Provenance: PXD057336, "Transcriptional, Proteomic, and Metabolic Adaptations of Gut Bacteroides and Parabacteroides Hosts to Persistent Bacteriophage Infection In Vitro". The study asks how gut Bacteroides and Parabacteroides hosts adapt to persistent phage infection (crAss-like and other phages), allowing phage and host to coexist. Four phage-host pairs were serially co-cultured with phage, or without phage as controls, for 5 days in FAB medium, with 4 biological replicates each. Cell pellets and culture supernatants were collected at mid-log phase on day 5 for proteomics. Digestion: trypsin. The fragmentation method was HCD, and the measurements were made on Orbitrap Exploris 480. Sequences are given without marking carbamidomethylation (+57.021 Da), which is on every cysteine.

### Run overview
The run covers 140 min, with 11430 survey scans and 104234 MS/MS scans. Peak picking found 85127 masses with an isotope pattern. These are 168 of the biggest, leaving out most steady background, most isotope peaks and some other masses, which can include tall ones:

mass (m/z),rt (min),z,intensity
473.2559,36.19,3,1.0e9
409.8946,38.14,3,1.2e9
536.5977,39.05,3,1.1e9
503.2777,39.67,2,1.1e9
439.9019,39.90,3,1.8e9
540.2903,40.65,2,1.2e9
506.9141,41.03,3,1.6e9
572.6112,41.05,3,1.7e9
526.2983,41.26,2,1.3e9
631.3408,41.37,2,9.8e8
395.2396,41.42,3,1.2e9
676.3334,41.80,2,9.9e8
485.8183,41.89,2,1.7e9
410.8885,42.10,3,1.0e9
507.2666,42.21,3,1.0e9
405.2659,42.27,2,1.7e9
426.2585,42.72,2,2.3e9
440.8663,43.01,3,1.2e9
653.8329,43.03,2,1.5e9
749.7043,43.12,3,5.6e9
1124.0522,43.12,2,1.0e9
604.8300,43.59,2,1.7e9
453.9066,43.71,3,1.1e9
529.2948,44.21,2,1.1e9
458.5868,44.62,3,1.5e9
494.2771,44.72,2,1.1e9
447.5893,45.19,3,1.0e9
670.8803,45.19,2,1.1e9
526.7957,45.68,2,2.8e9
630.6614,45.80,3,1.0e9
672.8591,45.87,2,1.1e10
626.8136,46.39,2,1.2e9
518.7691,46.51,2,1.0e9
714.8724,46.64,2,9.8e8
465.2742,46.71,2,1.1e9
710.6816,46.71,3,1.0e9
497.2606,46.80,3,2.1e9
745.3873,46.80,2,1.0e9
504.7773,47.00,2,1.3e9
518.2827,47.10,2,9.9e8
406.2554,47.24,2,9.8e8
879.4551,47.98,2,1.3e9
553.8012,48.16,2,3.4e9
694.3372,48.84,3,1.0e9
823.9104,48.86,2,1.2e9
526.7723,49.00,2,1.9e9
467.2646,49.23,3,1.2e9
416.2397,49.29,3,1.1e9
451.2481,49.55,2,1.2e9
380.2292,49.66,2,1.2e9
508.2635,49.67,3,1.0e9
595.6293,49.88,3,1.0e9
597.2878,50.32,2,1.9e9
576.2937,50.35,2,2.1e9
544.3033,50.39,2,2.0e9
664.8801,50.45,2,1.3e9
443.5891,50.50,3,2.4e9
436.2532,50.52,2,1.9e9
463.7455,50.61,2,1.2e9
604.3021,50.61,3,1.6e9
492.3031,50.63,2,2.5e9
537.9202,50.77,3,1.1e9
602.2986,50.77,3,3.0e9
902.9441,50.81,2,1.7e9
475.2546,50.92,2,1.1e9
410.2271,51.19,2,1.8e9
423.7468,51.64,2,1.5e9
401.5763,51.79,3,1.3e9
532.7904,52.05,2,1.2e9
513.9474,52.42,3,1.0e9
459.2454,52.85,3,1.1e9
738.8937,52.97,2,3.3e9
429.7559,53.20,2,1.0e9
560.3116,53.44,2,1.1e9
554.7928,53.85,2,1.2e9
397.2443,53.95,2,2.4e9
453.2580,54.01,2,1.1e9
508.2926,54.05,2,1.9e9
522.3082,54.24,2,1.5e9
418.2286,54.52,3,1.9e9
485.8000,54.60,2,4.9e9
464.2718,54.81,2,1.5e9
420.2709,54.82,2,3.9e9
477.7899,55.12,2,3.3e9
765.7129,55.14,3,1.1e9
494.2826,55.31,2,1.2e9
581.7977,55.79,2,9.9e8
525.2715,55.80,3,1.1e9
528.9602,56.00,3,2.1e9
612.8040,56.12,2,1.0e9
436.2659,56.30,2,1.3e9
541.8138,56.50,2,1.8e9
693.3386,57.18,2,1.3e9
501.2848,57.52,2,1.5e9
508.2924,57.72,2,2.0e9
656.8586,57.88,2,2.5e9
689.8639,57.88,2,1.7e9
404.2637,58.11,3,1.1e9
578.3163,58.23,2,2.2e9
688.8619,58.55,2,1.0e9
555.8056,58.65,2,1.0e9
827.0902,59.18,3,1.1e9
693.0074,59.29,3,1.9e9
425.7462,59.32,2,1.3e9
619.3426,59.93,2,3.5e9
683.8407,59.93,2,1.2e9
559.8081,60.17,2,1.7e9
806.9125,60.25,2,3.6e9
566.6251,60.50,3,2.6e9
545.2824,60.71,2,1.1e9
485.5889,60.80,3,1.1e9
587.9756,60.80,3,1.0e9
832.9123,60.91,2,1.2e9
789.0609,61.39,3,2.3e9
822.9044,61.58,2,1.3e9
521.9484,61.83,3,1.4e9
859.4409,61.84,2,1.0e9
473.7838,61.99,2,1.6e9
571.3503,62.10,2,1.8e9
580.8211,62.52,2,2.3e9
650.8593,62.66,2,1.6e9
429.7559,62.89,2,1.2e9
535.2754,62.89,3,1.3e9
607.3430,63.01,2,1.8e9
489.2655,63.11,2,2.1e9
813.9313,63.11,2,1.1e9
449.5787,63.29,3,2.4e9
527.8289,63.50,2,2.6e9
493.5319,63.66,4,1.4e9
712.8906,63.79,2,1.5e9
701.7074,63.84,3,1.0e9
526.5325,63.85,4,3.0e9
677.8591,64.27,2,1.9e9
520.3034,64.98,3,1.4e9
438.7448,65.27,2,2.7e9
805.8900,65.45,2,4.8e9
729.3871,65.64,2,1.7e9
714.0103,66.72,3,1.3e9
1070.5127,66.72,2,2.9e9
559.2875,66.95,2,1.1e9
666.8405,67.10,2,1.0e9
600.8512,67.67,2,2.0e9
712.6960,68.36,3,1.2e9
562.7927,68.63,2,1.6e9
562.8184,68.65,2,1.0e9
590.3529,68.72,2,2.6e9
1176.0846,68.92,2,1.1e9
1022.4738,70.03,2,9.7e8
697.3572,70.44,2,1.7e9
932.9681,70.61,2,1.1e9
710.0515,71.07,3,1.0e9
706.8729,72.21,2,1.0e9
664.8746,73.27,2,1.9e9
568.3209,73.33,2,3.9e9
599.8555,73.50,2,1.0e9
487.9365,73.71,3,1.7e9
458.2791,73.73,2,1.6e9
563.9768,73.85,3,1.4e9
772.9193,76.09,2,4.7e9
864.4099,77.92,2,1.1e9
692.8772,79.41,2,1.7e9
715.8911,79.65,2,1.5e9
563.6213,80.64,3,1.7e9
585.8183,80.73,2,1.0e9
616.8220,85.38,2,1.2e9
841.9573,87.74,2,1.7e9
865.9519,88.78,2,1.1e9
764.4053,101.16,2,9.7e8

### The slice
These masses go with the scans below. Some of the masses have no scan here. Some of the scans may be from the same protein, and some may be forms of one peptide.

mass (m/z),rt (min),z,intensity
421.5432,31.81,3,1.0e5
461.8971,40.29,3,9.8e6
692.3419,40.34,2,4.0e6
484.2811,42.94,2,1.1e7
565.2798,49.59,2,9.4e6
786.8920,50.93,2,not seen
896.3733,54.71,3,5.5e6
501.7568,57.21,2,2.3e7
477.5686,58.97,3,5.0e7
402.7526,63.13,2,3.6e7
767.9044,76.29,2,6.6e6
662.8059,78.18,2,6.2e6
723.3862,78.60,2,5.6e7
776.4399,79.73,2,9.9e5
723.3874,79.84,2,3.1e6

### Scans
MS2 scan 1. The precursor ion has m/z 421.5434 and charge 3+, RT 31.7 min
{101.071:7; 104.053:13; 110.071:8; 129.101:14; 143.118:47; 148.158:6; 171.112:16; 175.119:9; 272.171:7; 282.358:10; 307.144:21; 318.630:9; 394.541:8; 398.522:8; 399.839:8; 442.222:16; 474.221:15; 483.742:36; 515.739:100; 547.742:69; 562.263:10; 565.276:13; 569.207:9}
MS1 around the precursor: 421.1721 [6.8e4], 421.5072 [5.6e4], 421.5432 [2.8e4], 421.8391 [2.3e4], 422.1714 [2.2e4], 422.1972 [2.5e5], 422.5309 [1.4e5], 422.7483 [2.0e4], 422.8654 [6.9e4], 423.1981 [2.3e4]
Fragment ions: none made
Rank 1: no confident match

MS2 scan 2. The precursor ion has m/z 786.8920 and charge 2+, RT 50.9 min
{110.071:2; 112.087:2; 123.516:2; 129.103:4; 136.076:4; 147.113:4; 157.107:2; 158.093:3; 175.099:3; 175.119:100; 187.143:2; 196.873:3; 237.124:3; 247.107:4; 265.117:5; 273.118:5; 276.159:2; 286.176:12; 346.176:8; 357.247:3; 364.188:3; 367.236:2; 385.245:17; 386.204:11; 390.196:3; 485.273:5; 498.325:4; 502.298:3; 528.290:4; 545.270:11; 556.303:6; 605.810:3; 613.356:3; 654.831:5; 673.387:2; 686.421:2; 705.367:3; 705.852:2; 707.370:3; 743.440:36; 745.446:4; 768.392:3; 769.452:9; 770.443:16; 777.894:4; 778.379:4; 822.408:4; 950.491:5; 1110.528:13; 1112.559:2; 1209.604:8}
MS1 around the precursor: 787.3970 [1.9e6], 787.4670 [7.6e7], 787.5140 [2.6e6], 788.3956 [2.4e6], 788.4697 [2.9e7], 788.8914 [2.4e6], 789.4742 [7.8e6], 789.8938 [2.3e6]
Fragment ions: y1 = 147.113, y2 = 276.159, y3 = 390.196, y6 = 707.370, y7 = 822.408, y8 = 950.491, y9 = 1110.528, y10 = 1209.604, y11++ = 654.831, y12++ = 705.367, b2 = 265.117, b3 = 364.188, y1-H2O = 129.103, y4-H2O = 485.273, b2-H2O = 247.107, b3-H2O = 346.176, a2 = 237.124, parent-H2O++ = 777.894, parent-NH3++ = 778.379, imm(Y) = 136.076
Rank 1: YTVVCKDGFINEK (99%)
From: Type I pullulanase (pulA, A0AAQ0RT11, Bacteroides intestinalis)

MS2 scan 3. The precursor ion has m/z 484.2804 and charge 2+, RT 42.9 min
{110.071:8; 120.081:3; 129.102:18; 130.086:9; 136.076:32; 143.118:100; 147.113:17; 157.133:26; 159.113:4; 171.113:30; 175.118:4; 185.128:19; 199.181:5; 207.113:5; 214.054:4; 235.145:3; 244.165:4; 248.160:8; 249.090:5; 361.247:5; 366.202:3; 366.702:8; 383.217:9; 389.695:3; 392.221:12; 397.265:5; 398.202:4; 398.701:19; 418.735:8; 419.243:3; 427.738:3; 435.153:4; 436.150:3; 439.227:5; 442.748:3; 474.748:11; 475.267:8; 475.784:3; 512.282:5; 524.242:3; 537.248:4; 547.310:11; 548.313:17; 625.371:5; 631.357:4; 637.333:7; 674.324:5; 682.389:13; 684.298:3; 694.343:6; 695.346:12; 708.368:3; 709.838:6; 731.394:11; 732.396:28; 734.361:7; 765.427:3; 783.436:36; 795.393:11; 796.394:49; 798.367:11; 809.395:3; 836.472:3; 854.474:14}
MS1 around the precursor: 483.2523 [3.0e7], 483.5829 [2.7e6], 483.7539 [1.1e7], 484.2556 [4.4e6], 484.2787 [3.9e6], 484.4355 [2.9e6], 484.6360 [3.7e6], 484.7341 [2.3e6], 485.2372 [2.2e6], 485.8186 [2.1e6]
Fragment ions: y1 = 147.113, y4 = 512.282, y5 = 625.371, y6 = 682.389, y7 = 783.436, y7++ = 392.221, y8 = 854.474, y8++ = 427.738, b2 = 185.128, b7 = 708.368, y1-H2O = 129.102, y1-NH3 = 130.086, y7-H2O = 765.427, y7-H2O++ = 383.217, y8-H2O++ = 418.735, a2 = 157.133, imm(H) = 110.071
Rank 1: LATGIDHLK (99%)
From: Type I pullulanase (pulA, A0AAQ0RT11, Bacteroides intestinalis)
Probably co-isolated: AVTM[+15.9949]ADITK (2+), giving b2 = 171.113, y2 = 248.160, y3 = 361.247, y5 = 547.310, y6 = 694.343, y7 = 795.393

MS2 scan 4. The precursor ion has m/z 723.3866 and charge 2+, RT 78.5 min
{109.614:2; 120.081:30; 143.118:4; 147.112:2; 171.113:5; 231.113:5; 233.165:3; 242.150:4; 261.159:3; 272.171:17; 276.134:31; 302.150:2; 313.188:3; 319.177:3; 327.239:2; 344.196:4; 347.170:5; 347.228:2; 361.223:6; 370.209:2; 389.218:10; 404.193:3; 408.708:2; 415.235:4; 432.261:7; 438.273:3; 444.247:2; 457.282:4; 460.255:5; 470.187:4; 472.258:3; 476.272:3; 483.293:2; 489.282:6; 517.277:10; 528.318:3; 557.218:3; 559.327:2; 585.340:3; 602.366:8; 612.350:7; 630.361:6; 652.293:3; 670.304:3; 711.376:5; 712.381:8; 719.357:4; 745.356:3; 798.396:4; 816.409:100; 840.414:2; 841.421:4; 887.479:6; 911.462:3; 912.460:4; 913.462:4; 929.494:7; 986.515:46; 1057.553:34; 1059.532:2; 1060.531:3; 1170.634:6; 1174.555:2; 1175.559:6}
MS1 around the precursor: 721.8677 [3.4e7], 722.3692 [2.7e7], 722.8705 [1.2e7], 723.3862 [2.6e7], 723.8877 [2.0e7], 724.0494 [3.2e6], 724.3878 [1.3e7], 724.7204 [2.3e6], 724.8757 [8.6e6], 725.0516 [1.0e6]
Fragment ions: y1 = 147.112, y3 = 347.228, y4 = 476.272, y7 = 719.357, y8 = 816.409, y8++ = 408.708, y9 = 929.494, y10 = 986.515, y11 = 1057.553, y12 = 1170.634, b3 = 276.134, b4 = 389.218, b5 = 460.255, b6 = 517.277, b7 = 630.361, y8-H2O = 798.396, y9-NH3 = 912.460, b7-H2O = 612.350, a4 = 361.223, a5 = 432.261, a6 = 489.282, a7 = 602.366, GL-CO internal = 143.118, GL internal = 171.113, FL-CO internal = 233.165, LAG internal = 242.150, FL internal = 261.159, PGGEE internal = 470.187, PGGEES internal = 557.218, imm(F) = 120.081, y9-NH3 13C = 913.462
Rank 1: GAFLAGLPGGEESIK (75%); else GAFLAGIPGGEESIK (25%)
I/L variants: identical fragment masses.
From: Type I pullulanase (pulA, A0AAQ0RT11, Bacteroides intestinalis)

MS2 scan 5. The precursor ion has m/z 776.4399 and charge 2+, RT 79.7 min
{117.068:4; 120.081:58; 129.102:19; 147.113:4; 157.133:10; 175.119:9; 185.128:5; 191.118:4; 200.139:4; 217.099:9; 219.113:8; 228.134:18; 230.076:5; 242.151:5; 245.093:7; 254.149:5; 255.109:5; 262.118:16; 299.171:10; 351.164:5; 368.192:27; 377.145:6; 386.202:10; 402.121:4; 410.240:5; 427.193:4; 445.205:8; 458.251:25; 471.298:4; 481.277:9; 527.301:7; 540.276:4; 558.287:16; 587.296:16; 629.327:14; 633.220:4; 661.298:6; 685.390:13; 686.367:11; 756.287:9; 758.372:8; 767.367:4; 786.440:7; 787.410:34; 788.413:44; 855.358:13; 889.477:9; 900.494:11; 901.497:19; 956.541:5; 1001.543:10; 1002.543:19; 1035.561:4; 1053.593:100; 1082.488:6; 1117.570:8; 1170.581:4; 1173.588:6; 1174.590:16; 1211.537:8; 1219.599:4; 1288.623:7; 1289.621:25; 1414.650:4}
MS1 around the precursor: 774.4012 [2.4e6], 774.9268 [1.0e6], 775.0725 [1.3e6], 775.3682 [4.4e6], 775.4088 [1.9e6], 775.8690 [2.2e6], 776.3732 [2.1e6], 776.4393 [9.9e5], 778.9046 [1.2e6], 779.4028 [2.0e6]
Fragment ions: y1 = 147.113, y6 = 685.390, y7 = 786.440, y9 = 956.541, y10 = 1053.593, y10++ = 527.301, b2 = 228.134, b3 = 299.171, b4 = 386.202, y1-H2O = 129.102, b4-H2O = 368.192, b5-H2O = 481.277, a2 = 200.139
Rank 1: LNASIPGITPQELAK (99%)
From: Type I pullulanase (pulA, A0AAQ0RT11, Bacteroides intestinalis)
Probably co-isolated: FNDGDTITVEPWR (2+), giving y1 = 175.119, b2 = 262.118, b3 = 377.145, y3 = 458.251, y4 = 587.296, y5 = 686.367, y6 = 787.410, y7 = 900.494, y8 = 1001.543, y10 = 1173.588, y11 = 1288.623

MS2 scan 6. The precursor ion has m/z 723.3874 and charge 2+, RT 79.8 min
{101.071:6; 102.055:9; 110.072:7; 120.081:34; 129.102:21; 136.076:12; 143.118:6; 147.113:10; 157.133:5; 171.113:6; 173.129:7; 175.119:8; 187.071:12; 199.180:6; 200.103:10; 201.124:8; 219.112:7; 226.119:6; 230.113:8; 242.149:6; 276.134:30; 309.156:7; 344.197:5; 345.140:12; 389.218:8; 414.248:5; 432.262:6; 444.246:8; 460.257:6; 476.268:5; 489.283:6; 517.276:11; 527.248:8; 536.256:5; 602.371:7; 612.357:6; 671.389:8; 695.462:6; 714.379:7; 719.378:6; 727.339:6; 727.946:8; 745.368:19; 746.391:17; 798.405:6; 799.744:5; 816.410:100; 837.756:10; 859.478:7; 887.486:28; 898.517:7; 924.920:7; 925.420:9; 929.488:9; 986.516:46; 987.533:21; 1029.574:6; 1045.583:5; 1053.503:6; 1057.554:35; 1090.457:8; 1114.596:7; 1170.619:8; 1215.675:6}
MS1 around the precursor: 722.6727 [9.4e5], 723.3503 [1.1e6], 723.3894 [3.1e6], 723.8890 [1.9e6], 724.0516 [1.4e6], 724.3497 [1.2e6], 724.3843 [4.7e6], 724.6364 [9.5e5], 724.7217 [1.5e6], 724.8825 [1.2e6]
Fragment ions: y1 = 147.113, y4 = 476.268, y8 = 816.410, y9 = 929.488, y10 = 986.516, y11 = 1057.554, y12 = 1170.619, b3 = 276.134, b4 = 389.218, b5 = 460.257, b6 = 517.276, y1-H2O = 129.102, y8-H2O = 798.405, b7-H2O = 612.357, a2 = 101.071, a5 = 432.262, a6 = 489.283, parent-H2O++ = 714.379, GL-CO internal = 143.118, GL internal = 171.113, SI-CO internal = 173.129, GE internal = 187.071, SI internal = 201.124, AF internal = 219.112, LAG internal = 242.149, imm(E) = 102.055, imm(F) = 120.081
Rank 1: GAFLAGLPGGEESIK (75%); else GAFLAGIPGGEESIK (25%)
I/L variants: identical fragment masses.
From: Type I pullulanase (pulA, A0AAQ0RT11, Bacteroides intestinalis)

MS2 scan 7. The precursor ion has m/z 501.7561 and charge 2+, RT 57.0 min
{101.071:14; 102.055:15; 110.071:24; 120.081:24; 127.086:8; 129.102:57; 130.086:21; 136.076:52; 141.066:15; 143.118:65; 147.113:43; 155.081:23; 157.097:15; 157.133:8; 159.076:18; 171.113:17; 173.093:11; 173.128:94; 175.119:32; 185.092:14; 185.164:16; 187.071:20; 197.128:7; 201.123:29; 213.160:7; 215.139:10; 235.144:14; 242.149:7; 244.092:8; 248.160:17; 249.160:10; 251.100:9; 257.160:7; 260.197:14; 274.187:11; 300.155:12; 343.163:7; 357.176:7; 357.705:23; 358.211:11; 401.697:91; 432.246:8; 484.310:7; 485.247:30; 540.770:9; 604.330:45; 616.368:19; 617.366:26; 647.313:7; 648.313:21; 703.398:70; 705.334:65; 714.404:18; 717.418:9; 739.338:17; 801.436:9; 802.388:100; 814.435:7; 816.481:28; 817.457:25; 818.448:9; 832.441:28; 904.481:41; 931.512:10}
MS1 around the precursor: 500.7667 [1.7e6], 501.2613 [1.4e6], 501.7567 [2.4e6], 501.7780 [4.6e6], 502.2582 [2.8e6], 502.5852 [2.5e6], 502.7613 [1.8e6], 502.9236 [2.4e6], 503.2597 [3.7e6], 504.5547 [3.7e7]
Fragment ions: y1 = 175.119, y3 = 485.247, y4 = 648.313, y5 = 705.334, y6 = 802.388, y6++ = 401.697, b2 = 201.123, b6-H2O = 647.313, a2 = 173.128, imm(F) = 120.081, imm(Y) = 136.076
Rank 1: TVPGYFYR (99%)
From: Type I pullulanase (pulA, A0AAQ0RT11, Bacteroides intestinalis)
Probably co-isolated: ADIVNEITK (2+), giving y1 = 147.113, b2 = 187.071, y2 = 248.160, b3 = 300.155, y5 = 604.330, y6 = 703.398, y7 = 816.481, y8 = 931.512

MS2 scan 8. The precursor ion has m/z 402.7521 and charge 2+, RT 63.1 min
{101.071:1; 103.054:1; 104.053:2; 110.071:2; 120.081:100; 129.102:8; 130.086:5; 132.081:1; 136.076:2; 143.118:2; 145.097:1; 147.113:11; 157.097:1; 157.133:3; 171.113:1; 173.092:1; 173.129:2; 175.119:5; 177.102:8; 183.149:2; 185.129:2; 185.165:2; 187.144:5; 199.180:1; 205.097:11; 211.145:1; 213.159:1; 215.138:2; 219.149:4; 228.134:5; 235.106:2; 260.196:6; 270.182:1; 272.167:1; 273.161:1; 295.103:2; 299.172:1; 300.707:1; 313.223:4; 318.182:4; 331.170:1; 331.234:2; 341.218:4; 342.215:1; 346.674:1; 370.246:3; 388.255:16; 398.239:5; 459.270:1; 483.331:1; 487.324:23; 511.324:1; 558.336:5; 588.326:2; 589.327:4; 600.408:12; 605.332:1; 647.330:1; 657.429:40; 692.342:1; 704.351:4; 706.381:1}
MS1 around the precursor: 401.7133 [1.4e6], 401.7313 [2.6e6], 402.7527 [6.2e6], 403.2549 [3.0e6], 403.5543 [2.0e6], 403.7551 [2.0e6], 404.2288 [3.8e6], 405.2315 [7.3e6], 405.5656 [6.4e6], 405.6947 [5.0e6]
Fragment ions: y1 = 147.113, y2 = 260.196, y3 = 331.234, y4 = 388.255, y5 = 487.324, y6 = 600.408, y6++ = 300.707, y7 = 657.429, b2 = 205.097, b3 = 318.182, y1-H2O = 129.102, y1-NH3 = 130.086, y3-H2O = 313.223, y4-H2O = 370.246, a2 = 177.102, GI-CO internal = 143.118, VG internal = 157.097, AI-CO internal = 157.133, GI internal = 171.113, AI internal = 185.129, IV-CO internal = 185.165, IV internal = 213.159, VGA internal = 228.134, GIV internal = 270.182, IVGA internal = 341.218, imm(F) = 120.081
Rank 1: FGIVGAIK (99%)
From: Type I pullulanase (pulA, A0AAQ0RT11, Bacteroides intestinalis)

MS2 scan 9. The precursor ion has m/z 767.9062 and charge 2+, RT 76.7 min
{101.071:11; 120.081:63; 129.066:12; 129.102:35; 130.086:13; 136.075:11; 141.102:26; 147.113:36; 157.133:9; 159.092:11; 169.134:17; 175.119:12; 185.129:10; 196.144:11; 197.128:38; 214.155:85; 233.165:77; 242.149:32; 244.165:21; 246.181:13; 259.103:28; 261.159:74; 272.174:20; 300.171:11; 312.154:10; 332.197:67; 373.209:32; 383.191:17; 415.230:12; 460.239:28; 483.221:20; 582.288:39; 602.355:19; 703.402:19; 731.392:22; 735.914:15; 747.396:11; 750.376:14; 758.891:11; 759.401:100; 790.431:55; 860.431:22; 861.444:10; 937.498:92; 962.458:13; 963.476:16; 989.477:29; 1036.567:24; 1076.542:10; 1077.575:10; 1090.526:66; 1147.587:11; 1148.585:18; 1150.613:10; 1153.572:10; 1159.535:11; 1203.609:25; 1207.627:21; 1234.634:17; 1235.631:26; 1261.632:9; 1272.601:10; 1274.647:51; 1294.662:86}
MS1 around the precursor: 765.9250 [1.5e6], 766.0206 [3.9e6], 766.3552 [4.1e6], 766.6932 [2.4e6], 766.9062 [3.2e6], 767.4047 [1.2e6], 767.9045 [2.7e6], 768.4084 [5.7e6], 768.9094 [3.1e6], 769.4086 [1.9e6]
Fragment ions: y1 = 147.113, y3 = 373.209, y4 = 460.239, y7 = 731.392, y8 = 860.431, y9 = 989.477, y10 = 1090.526, y11 = 1203.609, y12 = 1274.647, b2 = 261.159, b3 = 332.197, y1-H2O = 129.102, y1-NH3 = 130.086, a2 = 233.165, parent-H2O++ = 758.891, LA-CO internal = 157.133, LA internal = 185.129, imm(F) = 120.081
Rank 1: FLALTEEGTLSPEK (99%)
From: Type I pullulanase (pulA, A0AAQ0RT11, Bacteroides intestinalis)

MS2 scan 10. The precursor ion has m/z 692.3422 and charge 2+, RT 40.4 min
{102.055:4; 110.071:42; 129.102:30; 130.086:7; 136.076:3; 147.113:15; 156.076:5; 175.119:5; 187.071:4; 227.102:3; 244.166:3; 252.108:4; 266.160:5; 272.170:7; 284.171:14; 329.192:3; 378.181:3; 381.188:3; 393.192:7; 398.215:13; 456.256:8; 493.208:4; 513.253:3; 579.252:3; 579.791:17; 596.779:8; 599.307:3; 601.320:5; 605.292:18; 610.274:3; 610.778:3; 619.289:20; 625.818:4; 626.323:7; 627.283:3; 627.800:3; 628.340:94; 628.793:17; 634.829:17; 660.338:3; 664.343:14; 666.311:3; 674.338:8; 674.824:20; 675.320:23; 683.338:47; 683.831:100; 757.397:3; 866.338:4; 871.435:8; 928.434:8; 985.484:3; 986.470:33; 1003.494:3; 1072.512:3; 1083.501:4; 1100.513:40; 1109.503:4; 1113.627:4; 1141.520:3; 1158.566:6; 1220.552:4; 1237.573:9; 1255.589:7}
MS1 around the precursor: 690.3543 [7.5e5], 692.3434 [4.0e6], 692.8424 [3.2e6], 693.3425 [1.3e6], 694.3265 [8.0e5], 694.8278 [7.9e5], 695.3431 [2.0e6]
Fragment ions: y1 = 147.113, y2 = 284.171, y3 = 398.215, y5 = 627.283, y8 = 928.434, y10++ = 599.307, y11++ = 634.829, b2 = 187.071, b4 = 456.256, b7 = 757.397, b8 = 871.435, b9 = 986.470, b10 = 1100.513, b11 = 1237.573, b11++ = 619.289, y1-H2O = 129.102, y1-NH3 = 130.086, y2-H2O = 266.160, y3-NH3 = 381.188, y11-H2O++ = 625.818, y11-NH3++ = 626.323, b11-NH3 = 1220.552, b11-NH3++ = 610.778, a10 = 1072.512, parent-H2O++ = 683.338, parent-NH3++ = 683.831, NH internal = 252.108, imm(H) = 110.071
Rank 1: DALRGPFNDNHK (99%)
From: Type I pullulanase (pulA, A0AAQ0RT11, Bacteroides intestinalis)

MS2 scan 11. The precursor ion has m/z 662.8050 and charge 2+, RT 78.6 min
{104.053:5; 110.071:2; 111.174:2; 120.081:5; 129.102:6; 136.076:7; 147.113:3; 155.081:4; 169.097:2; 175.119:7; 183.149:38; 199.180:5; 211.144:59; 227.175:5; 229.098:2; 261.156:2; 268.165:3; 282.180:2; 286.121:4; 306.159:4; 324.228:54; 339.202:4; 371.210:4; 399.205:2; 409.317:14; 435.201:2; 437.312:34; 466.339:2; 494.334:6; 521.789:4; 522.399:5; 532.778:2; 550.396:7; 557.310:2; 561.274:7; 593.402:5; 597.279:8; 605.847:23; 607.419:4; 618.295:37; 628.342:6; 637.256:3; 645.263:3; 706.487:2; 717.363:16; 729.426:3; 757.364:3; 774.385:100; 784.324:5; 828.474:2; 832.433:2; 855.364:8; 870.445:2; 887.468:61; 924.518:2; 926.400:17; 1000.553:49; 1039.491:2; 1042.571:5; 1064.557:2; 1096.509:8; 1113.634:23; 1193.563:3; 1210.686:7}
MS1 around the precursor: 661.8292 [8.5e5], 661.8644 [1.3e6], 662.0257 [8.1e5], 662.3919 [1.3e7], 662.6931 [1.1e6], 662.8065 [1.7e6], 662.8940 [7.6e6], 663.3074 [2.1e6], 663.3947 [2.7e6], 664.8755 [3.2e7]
Fragment ions: y1 = 175.119, y2 = 306.159, y3 = 435.201, y5 = 637.256, y6 = 784.324, y7 = 855.364, y8 = 926.400, y9 = 1039.491, y10 = 1096.509, y11 = 1193.563, y11++ = 597.279, b2 = 229.098, b3 = 286.121, b4 = 399.205, b8-H2O = 757.364, a4 = 371.210, imm(M) = 104.053, imm(F) = 120.081
Rank 1: MPGIAAFSDEMR (90%)
From: Type I pullulanase (pulA, A0AAQ0RT11, Bacteroides intestinalis)
Probably co-isolated: IPILLGVGGNNTR (2+), giving b2 = 211.144, b3 = 324.228, b4 = 437.312, b5 = 550.396, y5 = 561.274, b6 = 607.419, y6 = 618.295, b7 = 706.487, y7 = 717.363, y8 = 774.385, y9 = 887.468, y10 = 1000.553, y11 = 1113.634, y12 = 1210.686

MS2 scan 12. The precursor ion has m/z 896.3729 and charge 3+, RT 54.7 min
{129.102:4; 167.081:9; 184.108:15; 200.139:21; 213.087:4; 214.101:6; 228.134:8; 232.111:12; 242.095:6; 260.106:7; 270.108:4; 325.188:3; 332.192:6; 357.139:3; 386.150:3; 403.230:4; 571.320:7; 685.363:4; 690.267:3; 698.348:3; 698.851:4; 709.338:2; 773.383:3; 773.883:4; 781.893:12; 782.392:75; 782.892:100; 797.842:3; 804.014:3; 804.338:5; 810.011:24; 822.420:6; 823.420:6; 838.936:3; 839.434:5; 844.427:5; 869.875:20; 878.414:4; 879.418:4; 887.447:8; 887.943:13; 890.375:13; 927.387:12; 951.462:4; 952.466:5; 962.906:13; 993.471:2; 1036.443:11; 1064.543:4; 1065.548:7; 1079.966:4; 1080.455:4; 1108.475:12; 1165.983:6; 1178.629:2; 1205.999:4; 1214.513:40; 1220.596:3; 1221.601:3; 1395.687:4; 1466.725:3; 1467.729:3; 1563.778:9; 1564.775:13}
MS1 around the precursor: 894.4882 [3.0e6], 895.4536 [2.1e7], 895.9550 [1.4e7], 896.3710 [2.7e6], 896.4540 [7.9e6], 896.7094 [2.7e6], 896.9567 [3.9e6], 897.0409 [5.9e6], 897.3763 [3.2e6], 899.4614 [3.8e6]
Fragment ions: y14++ = 797.842, y16++ = 869.875, y17++ = 927.387, y18++ = 962.906, y19++ = 1036.443, y20++ = 1079.966, y21++ = 1108.475, y22++ = 1165.983, y23++ = 1214.513, y23+++ = 810.011, b2 = 260.106, y23-NH3++ = 1205.999, b2-H2O = 242.095, a2 = 232.111, parent-H2O+++ = 890.375, PDG internal = 270.108, PDGS internal = 357.139
Rank 1: QMPDGSFADGSACGNETASNRPMMR (90%)
From: Type I pullulanase (pulA, A0AAQ0RT11, Bacteroides intestinalis)
Probably co-isolated: NLPAGCILEHNPAAGQK (2+), giving b2 = 228.134, b3 = 325.188, y3 = 332.192, y4 = 403.230, y6 = 571.320, y7 = 685.363, y8 = 822.420, y9 = 951.462, y10 = 1064.543

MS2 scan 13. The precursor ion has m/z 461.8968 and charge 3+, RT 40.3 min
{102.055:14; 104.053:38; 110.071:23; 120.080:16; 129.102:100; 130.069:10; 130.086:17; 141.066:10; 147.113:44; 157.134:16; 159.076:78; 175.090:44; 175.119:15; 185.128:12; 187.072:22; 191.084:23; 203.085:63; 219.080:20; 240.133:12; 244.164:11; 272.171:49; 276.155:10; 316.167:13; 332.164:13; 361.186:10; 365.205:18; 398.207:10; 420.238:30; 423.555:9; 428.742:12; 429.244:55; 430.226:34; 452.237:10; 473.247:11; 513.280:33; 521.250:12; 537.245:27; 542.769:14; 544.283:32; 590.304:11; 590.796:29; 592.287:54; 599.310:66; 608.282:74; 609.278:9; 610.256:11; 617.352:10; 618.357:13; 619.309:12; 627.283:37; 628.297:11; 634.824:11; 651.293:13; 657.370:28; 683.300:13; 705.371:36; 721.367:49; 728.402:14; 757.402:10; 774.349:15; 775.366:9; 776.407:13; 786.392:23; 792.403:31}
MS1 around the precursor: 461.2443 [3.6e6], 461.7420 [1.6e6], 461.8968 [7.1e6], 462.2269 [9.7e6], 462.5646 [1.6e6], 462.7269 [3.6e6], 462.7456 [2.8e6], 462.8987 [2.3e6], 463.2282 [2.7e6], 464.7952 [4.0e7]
The same neutral mass as scan 10, in a different charge state and at about the same time. Shared peaks include scan 10's b2, b7, y1, y3, y5, y10++ and y11++.
Fragment ions: y1 = 147.113, y3 = 398.207, y5 = 627.283, y6 = 774.349, y9++ = 542.769, y10++ = 599.310, y11++ = 634.824, y11+++ = 423.555, b2 = 187.072, b5 = 513.280, b7 = 757.402, y1-H2O = 129.102, y1-NH3 = 130.086, y5-H2O = 609.278, y5-NH3 = 610.256, y10-H2O++ = 590.304, y10-NH3++ = 590.796, a2 = 159.076, imm(H) = 110.071, imm(F) = 120.080
Rank 1: DALRGPFNDNHK (99%)
From: Type I pullulanase (pulA, A0AAQ0RT11, Bacteroides intestinalis)
Probably co-isolated: MAIANTM[+15.9949]R (2+), giving y1 = 175.119, b2 = 203.085, b3 = 316.167, y4 = 537.245, y5 = 608.282, y6 = 721.367, y7 = 792.403

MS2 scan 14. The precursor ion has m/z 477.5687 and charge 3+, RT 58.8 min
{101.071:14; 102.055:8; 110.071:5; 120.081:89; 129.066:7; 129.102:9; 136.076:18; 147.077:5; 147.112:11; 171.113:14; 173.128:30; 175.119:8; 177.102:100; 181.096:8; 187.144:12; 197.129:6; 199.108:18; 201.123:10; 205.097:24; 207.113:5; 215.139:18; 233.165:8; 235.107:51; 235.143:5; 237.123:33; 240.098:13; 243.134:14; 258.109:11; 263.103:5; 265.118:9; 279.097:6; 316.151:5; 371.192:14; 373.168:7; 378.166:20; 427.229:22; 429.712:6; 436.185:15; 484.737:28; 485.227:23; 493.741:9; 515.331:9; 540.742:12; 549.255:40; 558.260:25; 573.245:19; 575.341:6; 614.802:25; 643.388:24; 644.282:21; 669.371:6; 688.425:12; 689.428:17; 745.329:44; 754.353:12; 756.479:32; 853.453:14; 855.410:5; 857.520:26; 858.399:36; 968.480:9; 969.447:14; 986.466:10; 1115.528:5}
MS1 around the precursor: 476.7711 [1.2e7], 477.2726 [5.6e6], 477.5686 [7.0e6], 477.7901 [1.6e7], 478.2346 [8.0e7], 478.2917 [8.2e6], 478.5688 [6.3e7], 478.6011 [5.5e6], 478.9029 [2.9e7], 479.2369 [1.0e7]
Fragment ions: y1 = 147.112, y6 = 669.371, y8 = 853.453, y8++ = 427.229, y9 = 968.480, y9++ = 484.737, b2 = 263.103, y1-H2O = 129.102, a2 = 235.107, SID internal = 316.151, imm(Q) = 101.071, imm(H) = 110.071, imm(F) = 120.081
Rank 1: DFSIDPSSGIQHK (90%)
From: Type I pullulanase (pulA, A0AAQ0RT11, Bacteroides intestinalis)
Probably co-isolated: GFIEQLTAHCEK (3+), giving b2 = 205.097, y3 = 436.185, y4 = 573.245, y5 = 644.282, y6 = 745.329

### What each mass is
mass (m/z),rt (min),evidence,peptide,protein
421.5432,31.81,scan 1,no label,-
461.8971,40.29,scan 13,DALRGPFNDNHK,pulA
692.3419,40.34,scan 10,DALRGPFNDNHK,pulA
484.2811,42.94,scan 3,LATGIDHLK,pulA
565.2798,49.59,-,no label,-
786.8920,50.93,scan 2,YTVVCKDGFINEK,pulA
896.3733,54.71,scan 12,QMPDGSFADGSACGNETASNRPMMR,pulA
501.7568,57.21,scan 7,TVPGYFYR,pulA
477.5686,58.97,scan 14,DFSIDPSSGIQHK,pulA
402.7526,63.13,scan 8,FGIVGAIK,pulA
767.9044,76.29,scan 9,FLALTEEGTLSPEK,pulA
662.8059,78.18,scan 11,MPGIAAFSDEMR,pulA
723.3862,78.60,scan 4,GAFLAGLPGGEESIK (I or L uncertain),pulA
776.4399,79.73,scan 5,LNASIPGITPQELAK,pulA
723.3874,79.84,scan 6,GAFLAGLPGGEESIK (I or L uncertain),pulA

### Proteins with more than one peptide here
- Scans 2, 3, 4, 5, 6, 7, 8, 9, 10, 11, 12, 13 and 14: 11 peptides of Type I pullulanase (pulA, A0AAQ0RT11, Bacteroides intestinalis). These scans cover residues 166-178, 181-203, 295-327, 401-447, 486-500 and 631-643 of its 665 residues.